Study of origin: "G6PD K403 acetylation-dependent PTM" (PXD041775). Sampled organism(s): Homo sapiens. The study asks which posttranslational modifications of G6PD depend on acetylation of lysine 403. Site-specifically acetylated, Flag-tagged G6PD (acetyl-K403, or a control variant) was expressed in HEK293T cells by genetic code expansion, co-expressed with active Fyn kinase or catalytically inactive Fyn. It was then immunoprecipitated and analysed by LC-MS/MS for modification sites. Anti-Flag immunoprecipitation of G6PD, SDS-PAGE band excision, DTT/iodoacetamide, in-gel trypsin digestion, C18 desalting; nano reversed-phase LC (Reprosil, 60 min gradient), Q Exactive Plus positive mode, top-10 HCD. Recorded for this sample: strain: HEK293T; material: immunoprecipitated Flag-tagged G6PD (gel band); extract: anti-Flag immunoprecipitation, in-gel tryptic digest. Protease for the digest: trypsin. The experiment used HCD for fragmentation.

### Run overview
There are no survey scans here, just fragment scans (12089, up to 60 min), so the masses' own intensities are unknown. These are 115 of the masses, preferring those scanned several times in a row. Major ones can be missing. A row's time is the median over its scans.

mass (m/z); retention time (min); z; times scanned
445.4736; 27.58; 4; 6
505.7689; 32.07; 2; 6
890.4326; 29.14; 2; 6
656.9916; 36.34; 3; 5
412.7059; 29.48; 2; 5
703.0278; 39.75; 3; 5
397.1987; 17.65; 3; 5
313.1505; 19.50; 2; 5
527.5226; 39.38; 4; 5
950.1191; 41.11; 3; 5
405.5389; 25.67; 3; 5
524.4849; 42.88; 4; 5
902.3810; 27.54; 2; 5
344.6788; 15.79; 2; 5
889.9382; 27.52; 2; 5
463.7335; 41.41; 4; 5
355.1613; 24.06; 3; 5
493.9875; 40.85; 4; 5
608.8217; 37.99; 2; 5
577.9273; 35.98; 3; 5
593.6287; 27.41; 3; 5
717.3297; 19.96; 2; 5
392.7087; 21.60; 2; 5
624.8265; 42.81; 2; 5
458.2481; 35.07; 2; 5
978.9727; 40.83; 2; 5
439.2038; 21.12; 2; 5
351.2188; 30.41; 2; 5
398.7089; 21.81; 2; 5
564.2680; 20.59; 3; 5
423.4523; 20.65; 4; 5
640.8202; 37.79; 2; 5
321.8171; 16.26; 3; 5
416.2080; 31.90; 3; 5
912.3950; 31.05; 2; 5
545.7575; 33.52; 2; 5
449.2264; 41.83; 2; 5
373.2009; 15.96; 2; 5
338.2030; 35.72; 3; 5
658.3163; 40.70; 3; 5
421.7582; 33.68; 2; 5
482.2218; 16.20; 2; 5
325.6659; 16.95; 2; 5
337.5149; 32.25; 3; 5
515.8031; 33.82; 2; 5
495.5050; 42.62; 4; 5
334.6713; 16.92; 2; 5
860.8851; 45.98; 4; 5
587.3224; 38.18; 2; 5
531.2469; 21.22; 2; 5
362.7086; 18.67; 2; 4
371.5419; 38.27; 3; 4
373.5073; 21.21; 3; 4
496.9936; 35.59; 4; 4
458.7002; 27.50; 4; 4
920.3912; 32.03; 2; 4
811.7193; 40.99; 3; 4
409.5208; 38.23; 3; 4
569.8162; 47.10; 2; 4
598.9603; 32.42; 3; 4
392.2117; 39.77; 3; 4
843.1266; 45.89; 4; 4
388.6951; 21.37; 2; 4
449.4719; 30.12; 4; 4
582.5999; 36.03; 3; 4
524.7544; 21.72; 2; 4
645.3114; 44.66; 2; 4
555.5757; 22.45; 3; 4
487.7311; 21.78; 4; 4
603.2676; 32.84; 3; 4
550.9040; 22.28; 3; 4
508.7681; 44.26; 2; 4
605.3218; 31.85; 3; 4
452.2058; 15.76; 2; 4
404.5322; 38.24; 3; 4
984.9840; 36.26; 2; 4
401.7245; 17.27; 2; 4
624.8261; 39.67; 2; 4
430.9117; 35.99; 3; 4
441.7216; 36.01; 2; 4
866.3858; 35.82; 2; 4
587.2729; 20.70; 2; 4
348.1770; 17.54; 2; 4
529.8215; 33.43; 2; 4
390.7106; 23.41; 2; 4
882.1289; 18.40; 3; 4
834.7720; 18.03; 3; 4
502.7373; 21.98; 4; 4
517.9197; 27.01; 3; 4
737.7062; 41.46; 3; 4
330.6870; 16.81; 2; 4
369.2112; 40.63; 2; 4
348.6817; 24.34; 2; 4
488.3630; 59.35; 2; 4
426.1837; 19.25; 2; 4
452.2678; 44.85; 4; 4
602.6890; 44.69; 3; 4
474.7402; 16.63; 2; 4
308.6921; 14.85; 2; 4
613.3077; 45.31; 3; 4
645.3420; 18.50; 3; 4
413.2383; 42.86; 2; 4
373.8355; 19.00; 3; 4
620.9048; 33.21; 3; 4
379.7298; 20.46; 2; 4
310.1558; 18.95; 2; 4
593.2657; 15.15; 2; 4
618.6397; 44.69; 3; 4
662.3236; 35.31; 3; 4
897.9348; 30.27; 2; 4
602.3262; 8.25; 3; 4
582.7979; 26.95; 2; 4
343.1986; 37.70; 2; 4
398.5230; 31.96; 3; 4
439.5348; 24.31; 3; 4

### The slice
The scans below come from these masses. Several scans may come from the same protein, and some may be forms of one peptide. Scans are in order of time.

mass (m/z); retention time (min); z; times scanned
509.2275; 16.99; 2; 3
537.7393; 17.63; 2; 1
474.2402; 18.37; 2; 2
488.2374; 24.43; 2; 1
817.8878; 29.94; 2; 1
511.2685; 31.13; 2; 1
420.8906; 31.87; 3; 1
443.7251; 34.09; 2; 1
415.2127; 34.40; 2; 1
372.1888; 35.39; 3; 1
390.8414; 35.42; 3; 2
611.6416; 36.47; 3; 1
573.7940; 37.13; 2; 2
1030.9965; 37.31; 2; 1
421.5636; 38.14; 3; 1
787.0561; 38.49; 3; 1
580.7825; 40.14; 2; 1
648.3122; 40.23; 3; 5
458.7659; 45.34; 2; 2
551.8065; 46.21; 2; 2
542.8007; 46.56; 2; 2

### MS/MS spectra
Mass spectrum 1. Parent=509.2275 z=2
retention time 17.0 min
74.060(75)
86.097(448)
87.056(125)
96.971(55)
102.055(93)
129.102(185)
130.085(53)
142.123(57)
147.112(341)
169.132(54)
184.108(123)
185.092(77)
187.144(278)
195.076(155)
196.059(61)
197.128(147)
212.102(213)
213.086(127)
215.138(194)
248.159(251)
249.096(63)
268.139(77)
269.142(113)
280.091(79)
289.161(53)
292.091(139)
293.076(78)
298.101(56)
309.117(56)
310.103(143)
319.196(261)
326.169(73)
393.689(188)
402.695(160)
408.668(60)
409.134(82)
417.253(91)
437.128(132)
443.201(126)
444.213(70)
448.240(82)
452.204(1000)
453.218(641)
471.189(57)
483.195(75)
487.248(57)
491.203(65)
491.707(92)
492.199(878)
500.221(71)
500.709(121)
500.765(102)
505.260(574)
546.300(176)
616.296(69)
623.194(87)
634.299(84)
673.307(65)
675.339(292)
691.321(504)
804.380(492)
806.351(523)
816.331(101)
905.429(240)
Fragment ions:
mz,ion
74.06,Imm-T
87.06,a1
102.06,Imm-E
129.10,y1-H2O
130.09,y1-NH3
147.11,y1
184.11,a2
185.09,int. PD-CO
195.08,b2-NH3
212.10,b2
213.09,int. PD
248.16,y2
309.12,b3-H2O
310.10,b3-NH3
319.20,y3
443.20,y9-H2O^2+
448.24,y4
452.20,y9^2+
487.25,y5-H2O
500.22,prec-H2O^2+
500.71,prec-NH3^2+
505.26,y5
616.30,y6-H2O
634.30,y6
673.31,y7-H2O
691.32,y7
806.35,y8
Assignment: NPDGEGEATK
Est. probability: 99%
Not ruled out: none
Protein: Glucose-6-phosphate 1-dehydrogenase (G6PD, P11413)

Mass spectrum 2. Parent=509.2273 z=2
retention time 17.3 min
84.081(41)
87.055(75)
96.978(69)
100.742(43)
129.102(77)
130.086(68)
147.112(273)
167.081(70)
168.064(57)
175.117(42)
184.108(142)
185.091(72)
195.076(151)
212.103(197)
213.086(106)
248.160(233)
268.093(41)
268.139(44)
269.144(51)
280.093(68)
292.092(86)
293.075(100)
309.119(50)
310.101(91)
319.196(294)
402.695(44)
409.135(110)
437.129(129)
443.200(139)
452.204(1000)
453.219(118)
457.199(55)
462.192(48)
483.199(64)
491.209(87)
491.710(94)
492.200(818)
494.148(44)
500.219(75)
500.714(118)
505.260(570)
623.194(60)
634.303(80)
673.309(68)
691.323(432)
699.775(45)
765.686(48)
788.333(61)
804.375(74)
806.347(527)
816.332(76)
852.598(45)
The same precursor as scan 1 and at about the same time. The peaks in common include that scan's y1, y2, y3, y5, y6, y7, y8 and y9^2+.
Fragment ions:
mz,ion
84.08,Imm-K-NH3
87.06,a1
129.10,y1-H2O
130.09,y1-NH3
147.11,y1
184.11,a2
185.09,int. PD-CO
195.08,b2-NH3
212.10,b2
213.09,int. PD
248.16,y2
309.12,b3-H2O
310.10,b3-NH3
319.20,y3
443.20,y9-H2O^2+
452.20,y9^2+
500.22,prec-H2O^2+
500.71,prec-NH3^2+
505.26,y5
634.30,y6
673.31,y7-H2O
691.32,y7
788.33,y8-H2O
806.35,y8
Assignment: NPDGEGEATK
Est. probability: 99%
Not ruled out: none
Protein: Glucose-6-phosphate 1-dehydrogenase (G6PD, P11413)

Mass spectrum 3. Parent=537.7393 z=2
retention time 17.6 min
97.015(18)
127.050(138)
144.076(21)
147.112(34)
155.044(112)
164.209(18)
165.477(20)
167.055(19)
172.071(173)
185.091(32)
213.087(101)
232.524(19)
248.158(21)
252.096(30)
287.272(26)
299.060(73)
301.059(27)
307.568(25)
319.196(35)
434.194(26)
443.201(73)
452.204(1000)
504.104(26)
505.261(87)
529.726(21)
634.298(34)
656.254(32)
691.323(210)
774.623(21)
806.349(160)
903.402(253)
Relative to scan 1, the neutral mass is about 57.02 Da heavier. Recurring here: scan 1's y1, y2, y3, y5, y6, y7, y8 and y9^2+.
Fragment ions:
mz,ion
144.08,a2
147.11,y1
155.04,b2-NH3
172.07,b2
185.09,int. PD-CO
213.09,int. PD
248.16,y2
252.10,b3-NH3
319.20,y3
443.20,y9-H2O^2+
452.20,y9^2+
505.26,y5
634.30,y6
691.32,y7
806.35,y8
903.40,y9
Assignment: GNPDGEGEATK
Est. probability: 99%
Not ruled out: none
Protein: Glucose-6-phosphate 1-dehydrogenase (G6PD, P11413)

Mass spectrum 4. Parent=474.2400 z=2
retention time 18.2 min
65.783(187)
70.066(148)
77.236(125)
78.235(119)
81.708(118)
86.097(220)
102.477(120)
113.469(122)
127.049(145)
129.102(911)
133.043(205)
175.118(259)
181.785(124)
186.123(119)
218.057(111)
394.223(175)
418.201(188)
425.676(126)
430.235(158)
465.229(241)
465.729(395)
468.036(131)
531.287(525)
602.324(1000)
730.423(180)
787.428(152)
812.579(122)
Fragment ions:
mz,ion
86.10,Imm-L/I
133.04,a1
175.12,y1
186.12,int. GK
218.06,b2
394.22,y7^2+
418.20,y3
465.23,prec-H2O^2+
465.73,prec-NH3^2+
531.29,y4
602.32,y5
730.42,y6
787.43,y7
Assignment: C(cam)GKALNER
Est. probability: 99%
Not ruled out: none
Protein: Glucose-6-phosphate 1-dehydrogenase (G6PD, P11413)

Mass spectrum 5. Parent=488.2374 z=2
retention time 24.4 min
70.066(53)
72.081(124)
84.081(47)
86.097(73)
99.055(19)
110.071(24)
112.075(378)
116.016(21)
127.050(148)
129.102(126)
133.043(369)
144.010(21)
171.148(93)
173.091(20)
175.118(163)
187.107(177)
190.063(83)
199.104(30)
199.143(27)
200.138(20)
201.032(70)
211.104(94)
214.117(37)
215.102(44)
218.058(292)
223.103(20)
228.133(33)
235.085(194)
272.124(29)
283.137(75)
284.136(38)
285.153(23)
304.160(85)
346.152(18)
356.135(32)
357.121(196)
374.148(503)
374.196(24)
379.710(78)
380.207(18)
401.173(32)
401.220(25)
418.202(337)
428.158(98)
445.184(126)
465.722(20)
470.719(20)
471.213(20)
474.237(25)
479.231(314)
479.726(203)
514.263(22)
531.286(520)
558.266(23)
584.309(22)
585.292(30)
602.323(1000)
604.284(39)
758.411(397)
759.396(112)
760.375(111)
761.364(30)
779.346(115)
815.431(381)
Compared with scan 4, this peptide measures about 27.99 Da heavier. The peaks in common include that scan's b2, y1, y3, y4 and y5. Shifted by that mass: scan 4's y6 to 758.41, y7 to 815.43.
Fragment ions:
mz,ion
86.10,Imm-L/I
133.04,a1
175.12,y1
190.06,a2
200.14,int. K(fo)A-CO
214.12,int. GK(fo)
218.06,b2
228.13,int. K(fo)A
285.15,int. GK(fo)A
304.16,y2
346.15,a3
356.14,b3-H2O
357.12,b3-NH3
374.15,b3
379.71,y6^2+
401.17,y3-NH3
418.20,y3
428.16,b4-NH3
445.18,b4
479.23,prec-H2O^2+
479.73,prec-NH3^2+
514.26,y4-NH3
531.29,y4
558.27,b5
584.31,y5-H2O
585.29,y5-NH3
602.32,y5
758.41,y6
815.43,y7
Assignment: C(cam)GK(fo)ALNER
Est. probability: 90%
Not ruled out: none
Protein: Glucose-6-phosphate 1-dehydrogenase (G6PD, P11413)

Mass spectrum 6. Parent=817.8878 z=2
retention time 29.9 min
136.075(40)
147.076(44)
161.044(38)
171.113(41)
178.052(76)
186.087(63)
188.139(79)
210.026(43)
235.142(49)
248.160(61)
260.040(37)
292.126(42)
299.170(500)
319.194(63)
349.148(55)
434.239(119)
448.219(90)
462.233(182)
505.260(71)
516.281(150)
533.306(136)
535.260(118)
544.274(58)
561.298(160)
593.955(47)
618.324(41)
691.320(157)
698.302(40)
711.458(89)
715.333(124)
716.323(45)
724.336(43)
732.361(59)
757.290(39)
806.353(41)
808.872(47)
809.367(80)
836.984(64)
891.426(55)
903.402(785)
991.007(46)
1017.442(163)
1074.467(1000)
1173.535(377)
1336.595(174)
Compared with scan 3, this peptide measures about 560.30 Da heavier. Shared peaks include scan 3's y2, y3, y5, y7, y8 and y9. Shifted by that mass: scan 3's b2 to 732.36 (b7 here).
Fragment ions:
mz,ion
136.08,Imm-Y
171.11,b2
186.09,int. GQ
248.16,y2
292.13,int. QY
299.17,b3
319.19,y3
349.15,int. GQY
434.24,a4
448.22,int. GQYV
462.23,b4
505.26,y5
533.31,a5
544.27,b5-NH3
561.30,b5
618.32,b6
691.32,y7
715.33,b7-NH3
732.36,b7
806.35,y8
808.87,prec-H2O^2+
809.37,prec-NH3^2+
903.40,y9
1017.44,y10
1074.47,y11
1173.54,y12
1336.60,y13
Assignment: LGQYVGNPDGEGEATK
Est. probability: 99%
Not ruled out: none
Protein: Glucose-6-phosphate 1-dehydrogenase (G6PD, P11413)

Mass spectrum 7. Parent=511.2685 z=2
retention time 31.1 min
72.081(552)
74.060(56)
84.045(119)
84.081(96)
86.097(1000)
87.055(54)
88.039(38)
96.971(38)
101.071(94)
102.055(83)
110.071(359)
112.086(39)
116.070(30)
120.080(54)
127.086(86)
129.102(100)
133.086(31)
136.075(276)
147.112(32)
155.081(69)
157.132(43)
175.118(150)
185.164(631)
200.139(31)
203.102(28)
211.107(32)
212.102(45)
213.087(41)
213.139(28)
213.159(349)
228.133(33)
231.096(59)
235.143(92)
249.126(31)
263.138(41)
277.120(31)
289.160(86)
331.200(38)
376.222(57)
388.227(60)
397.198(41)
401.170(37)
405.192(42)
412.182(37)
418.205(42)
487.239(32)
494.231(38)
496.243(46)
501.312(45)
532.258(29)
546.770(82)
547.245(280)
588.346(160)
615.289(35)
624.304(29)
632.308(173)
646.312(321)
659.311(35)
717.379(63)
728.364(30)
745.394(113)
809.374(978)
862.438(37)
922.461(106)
Fragment ions:
mz,ion
72.08,Imm-V
84.05,Imm-E-H2O
86.10,Imm-L/I
87.06,Imm-N
102.06,Imm-E
112.09,Imm-R-NH3
136.08,Imm-Y
175.12,y1
185.16,a2
213.16,b2
235.14,int. YV-CO
263.14,int. YV
376.22,b3
405.19,y6^2+
418.21,y3
547.25,y4
646.31,y5
809.37,y6
922.46,y7
Assignment: VLYVENER
Est. probability: 99%
Not ruled out: none
Protein: Glucose-6-phosphate 1-dehydrogenase (G6PD, P11413)

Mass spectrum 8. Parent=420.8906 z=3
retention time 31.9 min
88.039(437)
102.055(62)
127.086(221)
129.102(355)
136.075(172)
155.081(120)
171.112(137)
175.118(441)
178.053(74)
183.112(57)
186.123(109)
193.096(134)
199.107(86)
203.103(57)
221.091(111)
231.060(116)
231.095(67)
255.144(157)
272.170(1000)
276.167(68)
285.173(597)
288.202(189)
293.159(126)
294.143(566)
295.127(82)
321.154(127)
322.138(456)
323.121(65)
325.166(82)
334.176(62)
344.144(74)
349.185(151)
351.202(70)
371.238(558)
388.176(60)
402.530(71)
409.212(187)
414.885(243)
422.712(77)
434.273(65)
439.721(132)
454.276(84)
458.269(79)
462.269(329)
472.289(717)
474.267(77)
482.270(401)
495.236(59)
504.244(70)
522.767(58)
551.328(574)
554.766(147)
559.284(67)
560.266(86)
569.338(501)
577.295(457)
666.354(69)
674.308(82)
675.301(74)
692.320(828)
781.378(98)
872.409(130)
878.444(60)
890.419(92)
Fragment ions:
mz,ion
88.04,Imm-D
136.08,Imm-Y
171.11,int. PT-CO
175.12,y1
186.12,b2
193.10,int. GY-CO
199.11,int. PT
221.09,int. GY
231.06,int. DD
255.14,y2-NH3
272.17,y2
276.17,y5-H2O^2+
285.17,y5^2+
334.18,y6-NH3^2+
344.14,int. LDD
349.19,b3
371.24,y3
414.89,prec-H2O^3+
434.27,a4
454.28,y4-H2O
462.27,b4
472.29,y4
551.33,y5-H2O
559.28,b5-H2O
560.27,b5-NH3
569.34,y5
577.30,b5
666.35,y6-H2O
674.31,b6-H2O
675.30,b6-NH3
692.32,b6
781.38,y7-H2O
872.41,b8-H2O
890.42,b8
Assignment: KGYLDDPTVPR
Est. probability: 99%
Not ruled out: none
Protein: Glucose-6-phosphate 1-dehydrogenase (G6PD, P11413)

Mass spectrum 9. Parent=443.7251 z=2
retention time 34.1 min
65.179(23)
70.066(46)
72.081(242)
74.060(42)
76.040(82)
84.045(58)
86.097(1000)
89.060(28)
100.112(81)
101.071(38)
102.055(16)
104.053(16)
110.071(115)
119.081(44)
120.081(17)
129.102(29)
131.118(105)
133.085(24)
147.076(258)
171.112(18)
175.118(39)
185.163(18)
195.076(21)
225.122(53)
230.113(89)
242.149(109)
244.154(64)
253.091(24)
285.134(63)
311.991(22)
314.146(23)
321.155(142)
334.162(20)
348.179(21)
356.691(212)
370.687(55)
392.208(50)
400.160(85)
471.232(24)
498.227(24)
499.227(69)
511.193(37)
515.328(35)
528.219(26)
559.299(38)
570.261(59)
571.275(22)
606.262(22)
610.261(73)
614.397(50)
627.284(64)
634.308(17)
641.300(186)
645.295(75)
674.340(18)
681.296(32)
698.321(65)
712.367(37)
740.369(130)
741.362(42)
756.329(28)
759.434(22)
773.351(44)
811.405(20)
Fragment ions:
mz,ion
72.08,Imm-V
76.04,y1
84.05,Imm-Q-NH3
86.10,Imm-L/I
101.07,Imm-Q
110.07,Imm-H
120.08,Imm-F
147.08,y2
171.11,int. VA
225.12,b2-NH3
242.15,b2
253.09,int. HD
285.13,int. FH
314.15,y6-H2O^2+
321.16,b5^2+
370.69,b6^2+
400.16,int. FHD
498.23,y5
499.23,int. FHDV
528.22,int. QFHD
627.28,y6-H2O
641.30,b5
645.30,y6
740.37,b6
756.33,y7-NH3
773.35,y7
811.41,b7
Assignment: LQFHDVAG
Est. probability: 99%
Not ruled out: none
Protein: Glucose-6-phosphate 1-dehydrogenase (G6PD, P11413)

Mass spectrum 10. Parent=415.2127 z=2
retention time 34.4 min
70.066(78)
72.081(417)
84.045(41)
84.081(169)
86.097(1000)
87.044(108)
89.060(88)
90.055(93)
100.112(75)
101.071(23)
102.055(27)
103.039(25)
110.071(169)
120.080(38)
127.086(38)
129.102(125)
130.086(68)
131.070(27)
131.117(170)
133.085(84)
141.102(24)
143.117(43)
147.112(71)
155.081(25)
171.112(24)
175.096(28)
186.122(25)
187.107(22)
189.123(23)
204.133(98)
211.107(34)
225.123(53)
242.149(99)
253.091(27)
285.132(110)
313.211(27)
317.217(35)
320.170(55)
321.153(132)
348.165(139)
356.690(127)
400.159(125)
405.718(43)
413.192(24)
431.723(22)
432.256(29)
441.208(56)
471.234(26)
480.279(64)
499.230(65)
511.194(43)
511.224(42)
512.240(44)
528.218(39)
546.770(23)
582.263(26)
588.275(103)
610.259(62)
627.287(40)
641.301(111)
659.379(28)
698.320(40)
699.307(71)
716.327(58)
Against scan 9, the neutral mass is about 57.02 Da lighter. Recurring here: scan 9's b2, b5 and b5^2+. Shifted by that mass: scan 9's y2 to 90.06 (y1 here), y5 to 441.21 (y4 here), y6 to 588.28 (y5 here), y7 to 716.33 (y6 here).
Fragment ions:
mz,ion
72.08,Imm-V
84.05,Imm-Q-NH3
86.10,Imm-L/I
90.06,y1
101.07,Imm-Q
110.07,Imm-H
120.08,Imm-F
171.11,y2-H2O
189.12,y2
225.12,b2-NH3
242.15,b2
253.09,int. HD
285.13,int. FH
321.15,b5^2+
400.16,int. FHD
413.19,int. QFH
441.21,y4
499.23,int. FHDV
528.22,int. QFHD
588.28,y5
641.30,b5
698.32,y6-H2O
699.31,y6-NH3
716.33,y6
Assignment: LQFHDVA
Est. probability: 98%
Not ruled out: none
Protein: Glucose-6-phosphate 1-dehydrogenase (G6PD, P11413)

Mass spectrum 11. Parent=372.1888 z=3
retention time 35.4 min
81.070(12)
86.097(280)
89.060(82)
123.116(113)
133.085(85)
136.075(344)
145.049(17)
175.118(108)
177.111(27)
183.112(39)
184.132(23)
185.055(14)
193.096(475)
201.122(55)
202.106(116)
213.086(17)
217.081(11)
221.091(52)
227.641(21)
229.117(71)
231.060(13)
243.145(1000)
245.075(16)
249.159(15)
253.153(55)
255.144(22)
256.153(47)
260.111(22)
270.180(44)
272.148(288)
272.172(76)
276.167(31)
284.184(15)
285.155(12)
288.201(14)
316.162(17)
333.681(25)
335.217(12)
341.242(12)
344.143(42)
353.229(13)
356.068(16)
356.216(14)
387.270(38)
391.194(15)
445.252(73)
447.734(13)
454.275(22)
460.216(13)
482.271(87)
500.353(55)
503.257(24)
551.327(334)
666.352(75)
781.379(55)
Fragment ions:
mz,ion
86.10,Imm-L/I
136.08,Imm-Y
175.12,y1
183.11,int. T(-h2o)V
193.10,a2
201.12,int. LD-CO
213.09,int. DP
221.09,b2
227.64,y4^2+
229.12,int. LD
231.06,int. DD
255.14,y2-NH3
272.17,y2
276.17,y5^2+
316.16,b3-H2O
333.68,y6^2+
344.14,int. LDD
353.23,y3-H2O
391.19,y7^2+
447.73,y8^2+
454.28,y4
551.33,y5
666.35,y6
781.38,y7
Assignment: GYLDDPT(-h2o)VPR
Est. probability: 65%
Not ruled out: anything else (35%)
Protein: Glucose-6-phosphate 1-dehydrogenase (G6PD, P11413), if the peptide is right

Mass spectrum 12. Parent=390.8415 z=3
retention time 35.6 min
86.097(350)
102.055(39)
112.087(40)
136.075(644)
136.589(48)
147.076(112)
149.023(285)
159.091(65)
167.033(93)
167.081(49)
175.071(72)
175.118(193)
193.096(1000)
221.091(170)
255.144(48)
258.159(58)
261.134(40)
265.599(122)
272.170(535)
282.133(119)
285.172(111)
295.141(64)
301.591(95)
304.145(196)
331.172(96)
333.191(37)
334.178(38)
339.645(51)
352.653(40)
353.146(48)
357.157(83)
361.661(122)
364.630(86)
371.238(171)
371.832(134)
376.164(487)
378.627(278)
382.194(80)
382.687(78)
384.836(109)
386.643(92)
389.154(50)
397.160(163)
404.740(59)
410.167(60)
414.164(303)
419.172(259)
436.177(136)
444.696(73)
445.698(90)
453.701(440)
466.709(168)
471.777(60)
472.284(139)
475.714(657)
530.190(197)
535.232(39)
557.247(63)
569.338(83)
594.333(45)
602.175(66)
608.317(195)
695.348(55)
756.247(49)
Against scan 8, this peptide measures about 90.15 Da lighter. Recurring here: that scan's y1, y2, y3, y4, y5 and y5^2+. Moved by the same mass: scan 8's b6 to 602.18 (b5 here).
Fragment ions:
mz,ion
86.10,Imm-L/I
112.09,Imm-R-NH3
136.08,Imm-Y
136.59,y2^2+
175.12,y1
193.10,a2
221.09,b2
255.14,y2-NH3
272.17,y2
285.17,y5^2+
334.18,b3
352.65,y6-H2O^2+
353.15,y6-NH3^2+
361.66,y6^2+
371.24,y3
371.83,y9^3+
384.84,prec-H2O^3+
410.17,y7-H2O^2+
419.17,y7^2+
466.71,y8-H2O^2+
472.28,y4
475.71,y8^2+
557.25,y9^2+
569.34,y5
602.18,b5
Assignment: GYLDDPTVPR, carrying a calcium ion in place of two protons (+37.947 Da) at an undetermined site
Est. probability: 90%
Not ruled out: none
Protein: Glucose-6-phosphate 1-dehydrogenase (G6PD, P11413)

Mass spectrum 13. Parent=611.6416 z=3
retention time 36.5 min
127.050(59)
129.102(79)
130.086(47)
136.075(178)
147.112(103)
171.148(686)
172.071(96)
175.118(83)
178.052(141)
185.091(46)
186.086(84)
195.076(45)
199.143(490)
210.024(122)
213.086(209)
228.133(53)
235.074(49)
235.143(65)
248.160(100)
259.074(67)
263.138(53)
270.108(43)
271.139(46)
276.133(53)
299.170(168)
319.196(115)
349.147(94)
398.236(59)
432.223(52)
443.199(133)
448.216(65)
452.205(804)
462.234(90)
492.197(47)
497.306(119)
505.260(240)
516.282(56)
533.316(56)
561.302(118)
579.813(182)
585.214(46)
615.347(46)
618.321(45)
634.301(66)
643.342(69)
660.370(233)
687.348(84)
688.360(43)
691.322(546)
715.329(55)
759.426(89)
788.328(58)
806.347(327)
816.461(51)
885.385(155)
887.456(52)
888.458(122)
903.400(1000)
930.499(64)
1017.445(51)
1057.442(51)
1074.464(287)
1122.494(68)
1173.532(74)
Against scan 6, this peptide measures about 198.14 Da heavier. Recurring here: scan 6's y3, y5, y7, y8, y9, y10, y11 and y12. Moved by the same mass: that scan's b3 to 497.31 (b5 here), b4 to 660.37 (b6 here), b6 to 816.46 (b8 here), b7 to 930.50 (b9 here).
Fragment ions:
mz,ion
129.10,y1-H2O
130.09,y1-NH3
136.08,Imm-Y
147.11,y1
171.15,a2
172.07,int. GN
185.09,int. PD-CO
186.09,int. GQ
199.14,b2
213.09,int. PD
235.14,int. YV-CO
248.16,y2
263.14,int. YV
270.11,int. PDG
271.14,int. VGN
299.17,int. LGQ
319.20,y3
349.15,int. GQY
398.24,int. VLGQ
443.20,y9-H2O^2+
448.22,int. GQYV
452.21,y9^2+
462.23,int. LGQY
497.31,b5
505.26,y5
585.21,int. PDGEGE
634.30,y6
643.34,b6-NH3
660.37,b6
691.32,y7
806.35,y8
816.46,b8
885.39,y9-H2O
903.40,y9
930.50,b9
1017.45,y10
1057.44,y11-NH3
1074.46,y11
1173.53,y12
Assignment: VVLGQYVGNPDGEGEATK
Est. probability: 99%
Not ruled out: none
Protein: Glucose-6-phosphate 1-dehydrogenase (G6PD, P11413)

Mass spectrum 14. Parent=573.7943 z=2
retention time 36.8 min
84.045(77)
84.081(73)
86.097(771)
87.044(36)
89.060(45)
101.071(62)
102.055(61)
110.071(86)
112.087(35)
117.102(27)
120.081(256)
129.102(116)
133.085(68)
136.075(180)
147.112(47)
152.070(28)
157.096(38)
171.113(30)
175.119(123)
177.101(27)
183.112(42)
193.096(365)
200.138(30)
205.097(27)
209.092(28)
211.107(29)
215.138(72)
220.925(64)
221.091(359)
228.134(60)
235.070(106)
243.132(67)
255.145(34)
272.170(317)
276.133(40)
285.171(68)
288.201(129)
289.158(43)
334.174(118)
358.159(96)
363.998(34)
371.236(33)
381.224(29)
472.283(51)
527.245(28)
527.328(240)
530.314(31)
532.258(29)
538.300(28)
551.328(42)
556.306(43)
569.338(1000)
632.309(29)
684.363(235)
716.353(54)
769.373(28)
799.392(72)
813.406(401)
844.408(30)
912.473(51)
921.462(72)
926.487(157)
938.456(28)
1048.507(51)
Fragment ions: no ion series assigned
Assignment: no confident match

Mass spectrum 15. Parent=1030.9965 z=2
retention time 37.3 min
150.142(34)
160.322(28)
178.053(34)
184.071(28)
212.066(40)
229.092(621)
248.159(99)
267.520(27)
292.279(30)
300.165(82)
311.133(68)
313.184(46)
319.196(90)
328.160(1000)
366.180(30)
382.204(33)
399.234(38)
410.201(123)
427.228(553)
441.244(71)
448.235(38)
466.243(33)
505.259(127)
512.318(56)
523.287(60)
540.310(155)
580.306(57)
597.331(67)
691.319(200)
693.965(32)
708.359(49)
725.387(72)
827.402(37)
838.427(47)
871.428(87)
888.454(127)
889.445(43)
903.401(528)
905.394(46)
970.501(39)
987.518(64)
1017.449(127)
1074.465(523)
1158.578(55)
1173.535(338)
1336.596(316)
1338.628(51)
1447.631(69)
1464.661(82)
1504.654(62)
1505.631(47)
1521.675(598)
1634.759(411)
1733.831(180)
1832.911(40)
Relative to scan 13, this peptide measures about 228.08 Da heavier. The peaks in common include scan 13's y2, y3, y5, y7, y9, y10, y11 and y12. Shifted by that mass: that scan's b2 to 427.23 (b4 here), b5 to 725.39 (b7 here), b6 to 888.45 (b8 here), b9 to 1158.58 (b11 here).
Fragment ions:
mz,ion
212.07,b2-NH3
229.09,b2
248.16,y2
300.17,a3
311.13,b3-NH3
313.18,int. NVV
319.20,y3
328.16,b3
399.23,a4
410.20,b4-NH3
427.23,b4
448.24,y4
505.26,y5
512.32,a5
523.29,b5-NH3
540.31,b5
580.31,b6-NH3
597.33,b6
691.32,y7
708.36,b7-NH3
725.39,b7
871.43,b8-NH3
888.45,b8
903.40,y9
970.50,b9-NH3
987.52,b9
1017.45,y10
1074.47,y11
1158.58,b11
1173.54,y12
1336.60,y13
1447.63,y14-NH3
1464.66,y14
1504.65,y15-NH3
1521.68,y15
1634.76,y16
1733.83,y17
1832.91,y18
Assignment: NNVVLGQYVGNPDGEGEATK
Est. probability: 99%
Not ruled out: none
Protein: Glucose-6-phosphate 1-dehydrogenase (G6PD, P11413)

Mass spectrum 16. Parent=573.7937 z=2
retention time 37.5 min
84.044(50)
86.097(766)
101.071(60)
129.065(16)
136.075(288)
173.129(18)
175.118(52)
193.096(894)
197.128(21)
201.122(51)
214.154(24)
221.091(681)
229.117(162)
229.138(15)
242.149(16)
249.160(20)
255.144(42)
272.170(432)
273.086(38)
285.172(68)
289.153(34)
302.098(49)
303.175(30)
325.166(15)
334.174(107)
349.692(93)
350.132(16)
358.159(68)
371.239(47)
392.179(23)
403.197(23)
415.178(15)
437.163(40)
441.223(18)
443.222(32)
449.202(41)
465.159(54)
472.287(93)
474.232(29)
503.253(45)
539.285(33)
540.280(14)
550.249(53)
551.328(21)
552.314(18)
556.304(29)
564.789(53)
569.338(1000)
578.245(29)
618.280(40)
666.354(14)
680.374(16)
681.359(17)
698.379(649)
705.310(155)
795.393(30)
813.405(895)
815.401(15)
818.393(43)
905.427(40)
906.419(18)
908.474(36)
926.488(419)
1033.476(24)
Fragment ions: no ion series assigned
Assignment: no reliable match

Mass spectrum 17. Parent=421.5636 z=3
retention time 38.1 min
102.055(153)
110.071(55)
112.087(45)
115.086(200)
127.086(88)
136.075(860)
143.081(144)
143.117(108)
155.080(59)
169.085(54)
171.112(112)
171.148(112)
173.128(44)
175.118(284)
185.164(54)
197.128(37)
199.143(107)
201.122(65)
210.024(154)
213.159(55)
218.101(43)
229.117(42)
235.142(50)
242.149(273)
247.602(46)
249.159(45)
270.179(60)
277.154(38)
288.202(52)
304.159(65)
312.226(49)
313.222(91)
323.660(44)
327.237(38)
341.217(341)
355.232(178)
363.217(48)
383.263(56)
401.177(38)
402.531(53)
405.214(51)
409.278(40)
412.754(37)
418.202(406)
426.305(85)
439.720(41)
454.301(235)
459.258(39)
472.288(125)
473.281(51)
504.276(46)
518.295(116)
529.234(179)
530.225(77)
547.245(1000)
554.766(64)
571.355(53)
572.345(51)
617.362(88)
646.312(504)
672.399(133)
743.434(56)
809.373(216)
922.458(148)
Compared with scan 7, this peptide measures about 241.15 Da heavier. Shared peaks include scan 7's y1, y3, y4, y5, y6 and y7. Moved by the same mass: scan 7's b2 to 454.30 (b5 here), b3 to 617.36 (b6 here).
Fragment ions:
mz,ion
102.06,Imm-E
112.09,Imm-R-NH3
115.09,a2
136.08,Imm-Y
143.08,b2
143.12,int. AV-CO
171.11,int. AV
171.15,int. VV-CO
175.12,y1
185.16,int. VL-CO
199.14,int. VV
201.12,int. VE-CO
213.16,int. VL
229.12,int. VE
242.15,b3
249.16,int. LY-CO
270.18,int. AVV
277.15,int. LY
304.16,y2
312.23,int. VVL
313.22,a4
323.66,y5^2+
341.22,b4
383.26,int. AVVL
401.18,y3-NH3
418.20,y3
426.31,a5
454.30,b5
529.23,y4-H2O
547.25,y4
617.36,b6
646.31,y5
809.37,y6
922.46,y7
Assignment: AAVVLYVENER
Est. probability: 99%
Not ruled out: none
Protein: Glucose-6-phosphate 1-dehydrogenase (G6PD, P11413)

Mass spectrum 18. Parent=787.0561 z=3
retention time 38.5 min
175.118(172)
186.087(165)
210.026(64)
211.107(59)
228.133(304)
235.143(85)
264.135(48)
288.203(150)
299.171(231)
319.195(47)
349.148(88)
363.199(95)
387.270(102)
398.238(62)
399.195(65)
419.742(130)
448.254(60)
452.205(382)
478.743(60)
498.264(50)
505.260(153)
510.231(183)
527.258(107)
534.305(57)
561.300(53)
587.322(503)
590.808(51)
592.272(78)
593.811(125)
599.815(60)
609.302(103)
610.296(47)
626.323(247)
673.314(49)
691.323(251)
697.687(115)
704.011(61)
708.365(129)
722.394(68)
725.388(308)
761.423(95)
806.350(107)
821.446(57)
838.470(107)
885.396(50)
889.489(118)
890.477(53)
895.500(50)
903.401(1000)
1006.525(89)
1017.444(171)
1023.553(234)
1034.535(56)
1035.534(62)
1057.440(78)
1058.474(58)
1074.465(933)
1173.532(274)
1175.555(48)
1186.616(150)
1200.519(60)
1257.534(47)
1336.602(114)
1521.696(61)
Compared with scan 15, the neutral mass is about 298.17 Da heavier. Recurring here: scan 15's y3, y5, y7, y9, y10, y11, y12 and y13. Shifted by that mass: that scan's b2 to 527.26 (b5 here), b3 to 626.32 (b6 here), b4 to 725.39 (b7 here), b5 to 838.47 (b8 here), b6 to 895.50 (b9 here).
Fragment ions:
mz,ion
186.09,int. AN
211.11,b2-NH3
228.13,b2
299.17,b3
319.20,y3
349.15,int. GQY
398.24,int. VLGQ
399.20,int. ANNV
452.21,y9^2+
505.26,y5
510.23,b5-NH3
527.26,b5
609.30,b6-NH3
626.32,b6
673.31,y7-H2O
691.32,y7
708.37,b7-NH3
725.39,b7
806.35,y8
821.45,b8-NH3
838.47,b8
885.40,y9-H2O
895.50,b9
903.40,y9
1006.53,b10-NH3
1017.44,y10
1023.55,b10
1057.44,y11-NH3
1074.47,y11
1173.53,y12
1186.62,b11
1336.60,y13
Assignment: VQANNVVLGQYVGNPDGEGEATK
Est. probability: 99%
Not ruled out: none
Protein: Glucose-6-phosphate 1-dehydrogenase (G6PD, P11413)

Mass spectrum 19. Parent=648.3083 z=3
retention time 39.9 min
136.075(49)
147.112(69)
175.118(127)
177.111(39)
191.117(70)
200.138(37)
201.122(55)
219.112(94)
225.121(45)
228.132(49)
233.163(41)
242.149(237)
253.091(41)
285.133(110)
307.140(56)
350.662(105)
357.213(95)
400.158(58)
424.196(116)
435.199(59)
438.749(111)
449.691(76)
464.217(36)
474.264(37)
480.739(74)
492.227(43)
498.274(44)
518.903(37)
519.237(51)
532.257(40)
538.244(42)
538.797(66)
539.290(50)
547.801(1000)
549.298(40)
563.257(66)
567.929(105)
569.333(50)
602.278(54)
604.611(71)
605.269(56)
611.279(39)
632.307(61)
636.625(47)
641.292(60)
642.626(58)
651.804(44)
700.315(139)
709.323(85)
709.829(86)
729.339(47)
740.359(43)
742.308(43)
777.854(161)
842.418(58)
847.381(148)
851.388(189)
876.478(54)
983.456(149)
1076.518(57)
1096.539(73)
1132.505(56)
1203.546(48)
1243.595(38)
Compared with scan 9, the neutral mass is about 1056.47 Da heavier. Shared peaks include scan 9's b2, b5 and b6. Moved by the same mass: scan 9's y1 to 1132.51 (y9 here), y2 to 1203.55 (y10 here).
Fragment ions:
mz,ion
147.11,y1
225.12,b2-NH3
228.13,int. VAG
242.15,b2
253.09,int. HD
285.13,int. FH
307.14,y2
350.66,y5^2+
400.16,int. FHD
424.20,y6^2+
435.20,y3
480.74,y7^2+
492.23,b9^2+
518.90,y13^3+
519.24,y13^3+ isotope
538.24,y8^2+
563.26,y4
567.93,y14^3+
602.28,y10^2+
641.29,b5
642.63,prec-NH3^3+
651.80,y11^2+
700.32,y5
709.32,y12^2+
709.83,y12^2+ isotope
740.36,b6
777.85,y13^2+
847.38,y6
851.39,y14^2+
983.46,b9
1096.54,b10
1132.51,y9
1203.55,y10
1243.60,b11
Assignment: LQFHDVAGDIFHQQC(cam)K
Est. probability: 90%
Not ruled out: none
Protein: Glucose-6-phosphate 1-dehydrogenase (G6PD, P11413)

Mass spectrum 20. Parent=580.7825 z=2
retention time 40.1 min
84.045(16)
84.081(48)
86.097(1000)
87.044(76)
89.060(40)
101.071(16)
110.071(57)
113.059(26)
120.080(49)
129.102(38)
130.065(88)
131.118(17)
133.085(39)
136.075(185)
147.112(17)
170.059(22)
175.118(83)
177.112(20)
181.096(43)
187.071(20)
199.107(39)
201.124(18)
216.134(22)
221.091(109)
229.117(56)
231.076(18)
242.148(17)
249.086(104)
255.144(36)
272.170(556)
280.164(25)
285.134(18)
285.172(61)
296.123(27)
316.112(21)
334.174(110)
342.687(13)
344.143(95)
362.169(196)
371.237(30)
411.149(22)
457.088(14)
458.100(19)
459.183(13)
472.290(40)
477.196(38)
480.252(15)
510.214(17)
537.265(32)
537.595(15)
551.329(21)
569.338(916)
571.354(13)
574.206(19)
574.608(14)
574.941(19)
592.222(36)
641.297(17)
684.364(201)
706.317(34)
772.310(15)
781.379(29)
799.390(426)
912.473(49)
Compared with scan 12, this peptide measures about 9.95 Da lighter. The peaks in common include scan 12's y1, y2, y3, y4, y5 and y5^2+. Shifted by that mass: that scan's b5 to 592.22.
Fragment ions:
mz,ion
86.10,Imm-L/I
136.08,Imm-Y
175.12,y1
181.10,int. PT-H2O
199.11,int. PT
201.12,int. TV
221.09,a2
229.12,int. LD
231.08,b2-H2O
249.09,b2
255.14,y2-NH3
272.17,y2
285.17,y5^2+
334.17,a3
342.69,y6^2+
344.14,int. LDD
362.17,b3
371.24,y3
459.18,b4-H2O
472.29,y4
477.20,b4
551.33,y5-H2O
569.34,y5
574.21,b5-H2O
592.22,b5
684.36,y6
772.31,b7-H2O
781.38,y7-H2O
799.39,y7
912.47,y8
Assignment: (fo)-GYLDDPTVPR
Est. probability: 85%
Not ruled out: anything else (15%)
Protein: Glucose-6-phosphate 1-dehydrogenase (G6PD, P11413)

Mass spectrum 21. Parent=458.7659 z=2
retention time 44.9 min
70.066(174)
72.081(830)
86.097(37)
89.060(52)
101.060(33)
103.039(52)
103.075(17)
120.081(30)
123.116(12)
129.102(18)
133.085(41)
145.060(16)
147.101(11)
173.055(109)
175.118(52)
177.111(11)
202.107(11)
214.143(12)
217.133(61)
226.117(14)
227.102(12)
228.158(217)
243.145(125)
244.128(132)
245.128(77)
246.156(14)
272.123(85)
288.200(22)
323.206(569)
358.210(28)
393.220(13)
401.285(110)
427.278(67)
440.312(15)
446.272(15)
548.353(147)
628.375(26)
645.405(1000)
Fragment ions:
mz,ion
70.07,Imm-P
72.08,Imm-V
86.10,Imm-L/I
120.08,Imm-F
145.06,a2
173.06,b2
175.12,y1
217.13,int. PF-CO
244.13,a3
245.13,int. PF
272.12,b3
288.20,y2
323.21,y5^2+
358.21,int. PFI
401.29,y3
548.35,y4
628.38,y5-NH3
645.41,y5
Assignment: DGVPFILR
Est. probability: 99%
Not ruled out: none
Protein: Glucose-6-phosphate 1-dehydrogenase (G6PD, P11413)

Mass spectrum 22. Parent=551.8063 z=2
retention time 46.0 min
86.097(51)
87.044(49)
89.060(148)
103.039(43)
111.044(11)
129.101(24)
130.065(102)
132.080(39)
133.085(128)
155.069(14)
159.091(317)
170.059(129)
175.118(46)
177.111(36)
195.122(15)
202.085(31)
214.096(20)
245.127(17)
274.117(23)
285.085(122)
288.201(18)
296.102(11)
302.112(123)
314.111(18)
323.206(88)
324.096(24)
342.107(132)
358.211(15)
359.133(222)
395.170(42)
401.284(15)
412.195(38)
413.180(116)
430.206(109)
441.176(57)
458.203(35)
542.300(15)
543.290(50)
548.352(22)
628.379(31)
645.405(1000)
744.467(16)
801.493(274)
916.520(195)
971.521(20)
Compared with scan 21, the neutral mass is about 186.08 Da heavier. Recurring here: scan 21's y1, y2, y3, y4, y5 and y5^2+. Moved by the same mass: that scan's b2 to 359.13 (b3 here), b3 to 458.20 (b4 here).
Fragment ions:
mz,ion
86.10,Imm-L/I
159.09,Imm-W
175.12,y1
245.13,int. PF
274.12,a2
288.20,y2
302.11,b2
323.21,y5^2+
358.21,int. PFI
359.13,b3
401.28,y3
430.21,a4
458.20,b4
543.29,prec-NH3^2+
548.35,y4
628.38,y5-NH3
645.41,y5
744.47,y6
801.49,y7
916.52,y8
Assignment: WDGVPFILR
Est. probability: 99%
Not ruled out: none
Protein: Glucose-6-phosphate 1-dehydrogenase (G6PD, P11413)

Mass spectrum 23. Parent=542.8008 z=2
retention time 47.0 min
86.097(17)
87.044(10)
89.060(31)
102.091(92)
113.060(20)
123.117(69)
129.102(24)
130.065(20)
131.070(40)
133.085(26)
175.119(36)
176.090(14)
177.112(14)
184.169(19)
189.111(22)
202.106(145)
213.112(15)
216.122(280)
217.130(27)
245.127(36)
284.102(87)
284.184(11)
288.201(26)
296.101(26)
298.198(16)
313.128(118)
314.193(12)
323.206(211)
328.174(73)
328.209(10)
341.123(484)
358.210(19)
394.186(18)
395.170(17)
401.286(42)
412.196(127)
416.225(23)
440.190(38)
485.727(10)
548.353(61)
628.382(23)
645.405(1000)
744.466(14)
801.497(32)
Against scan 22, this peptide measures about 18.01 Da lighter. The peaks in common include scan 22's y1, y2, y3, y4, y5, y5^2+, y6 and y7. Moved by the same mass: that scan's b2 to 284.10, b3 to 341.12, b4 to 440.19.
Fragment ions:
mz,ion
86.10,Imm-L/I
175.12,y1
245.13,int. PF
284.10,b2
288.20,y2
313.13,a3
323.21,y5^2+
341.12,b3
358.21,int. PFI
401.29,y3
412.20,a4
440.19,b4
548.35,y4
628.38,y5-NH3
645.41,y5
744.47,y6
801.50,y7
Assignment: WD(-h2o)GVPFILR
Est. probability: 85%
Not ruled out: anything else (15%)
Protein: Glucose-6-phosphate 1-dehydrogenase (G6PD, P11413)

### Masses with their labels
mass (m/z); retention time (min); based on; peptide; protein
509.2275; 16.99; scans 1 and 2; NPDGEGEATK; G6PD
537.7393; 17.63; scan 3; GNPDGEGEATK; G6PD
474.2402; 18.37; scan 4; C(cam)GKALNER; G6PD
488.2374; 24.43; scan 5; C(cam)GK(fo)ALNER; G6PD
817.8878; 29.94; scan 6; LGQYVGNPDGEGEATK; G6PD
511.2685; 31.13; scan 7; VLYVENER; G6PD
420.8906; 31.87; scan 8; KGYLDDPTVPR; G6PD
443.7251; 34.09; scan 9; LQFHDVAG; G6PD
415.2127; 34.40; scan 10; LQFHDVA; G6PD
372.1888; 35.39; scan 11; GYLDDPT(-h2o)VPR (uncertain); G6PD, if the peptide is right
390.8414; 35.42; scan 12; GYLDDPTVPR with a calcium ion in place of two protons (+37.947 Da); the site is not settled; G6PD
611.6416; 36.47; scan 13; VVLGQYVGNPDGEGEATK; G6PD
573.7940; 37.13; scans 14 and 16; unknown; -
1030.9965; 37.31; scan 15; NNVVLGQYVGNPDGEGEATK; G6PD
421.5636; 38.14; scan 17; AAVVLYVENER; G6PD
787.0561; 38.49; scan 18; VQANNVVLGQYVGNPDGEGEATK; G6PD
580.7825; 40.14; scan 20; (fo)-GYLDDPTVPR; G6PD
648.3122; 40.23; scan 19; LQFHDVAGDIFHQQC(cam)K; G6PD
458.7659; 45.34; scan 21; DGVPFILR; G6PD
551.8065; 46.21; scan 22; WDGVPFILR; G6PD
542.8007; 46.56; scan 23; WD(-h2o)GVPFILR; G6PD

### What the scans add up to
- Scans 1, 2, 3, 4, 5, 6, 7, 8, 9, 10, 12, 13, 15, 17, 18, 19, 20, 21, 22 and 23: 16 peptides of Glucose-6-phosphate 1-dehydrogenase (G6PD, P11413). These scans cover residues 298-330, 338-365 and 371-386 of its 515 residues. Scan 11 may belong here too.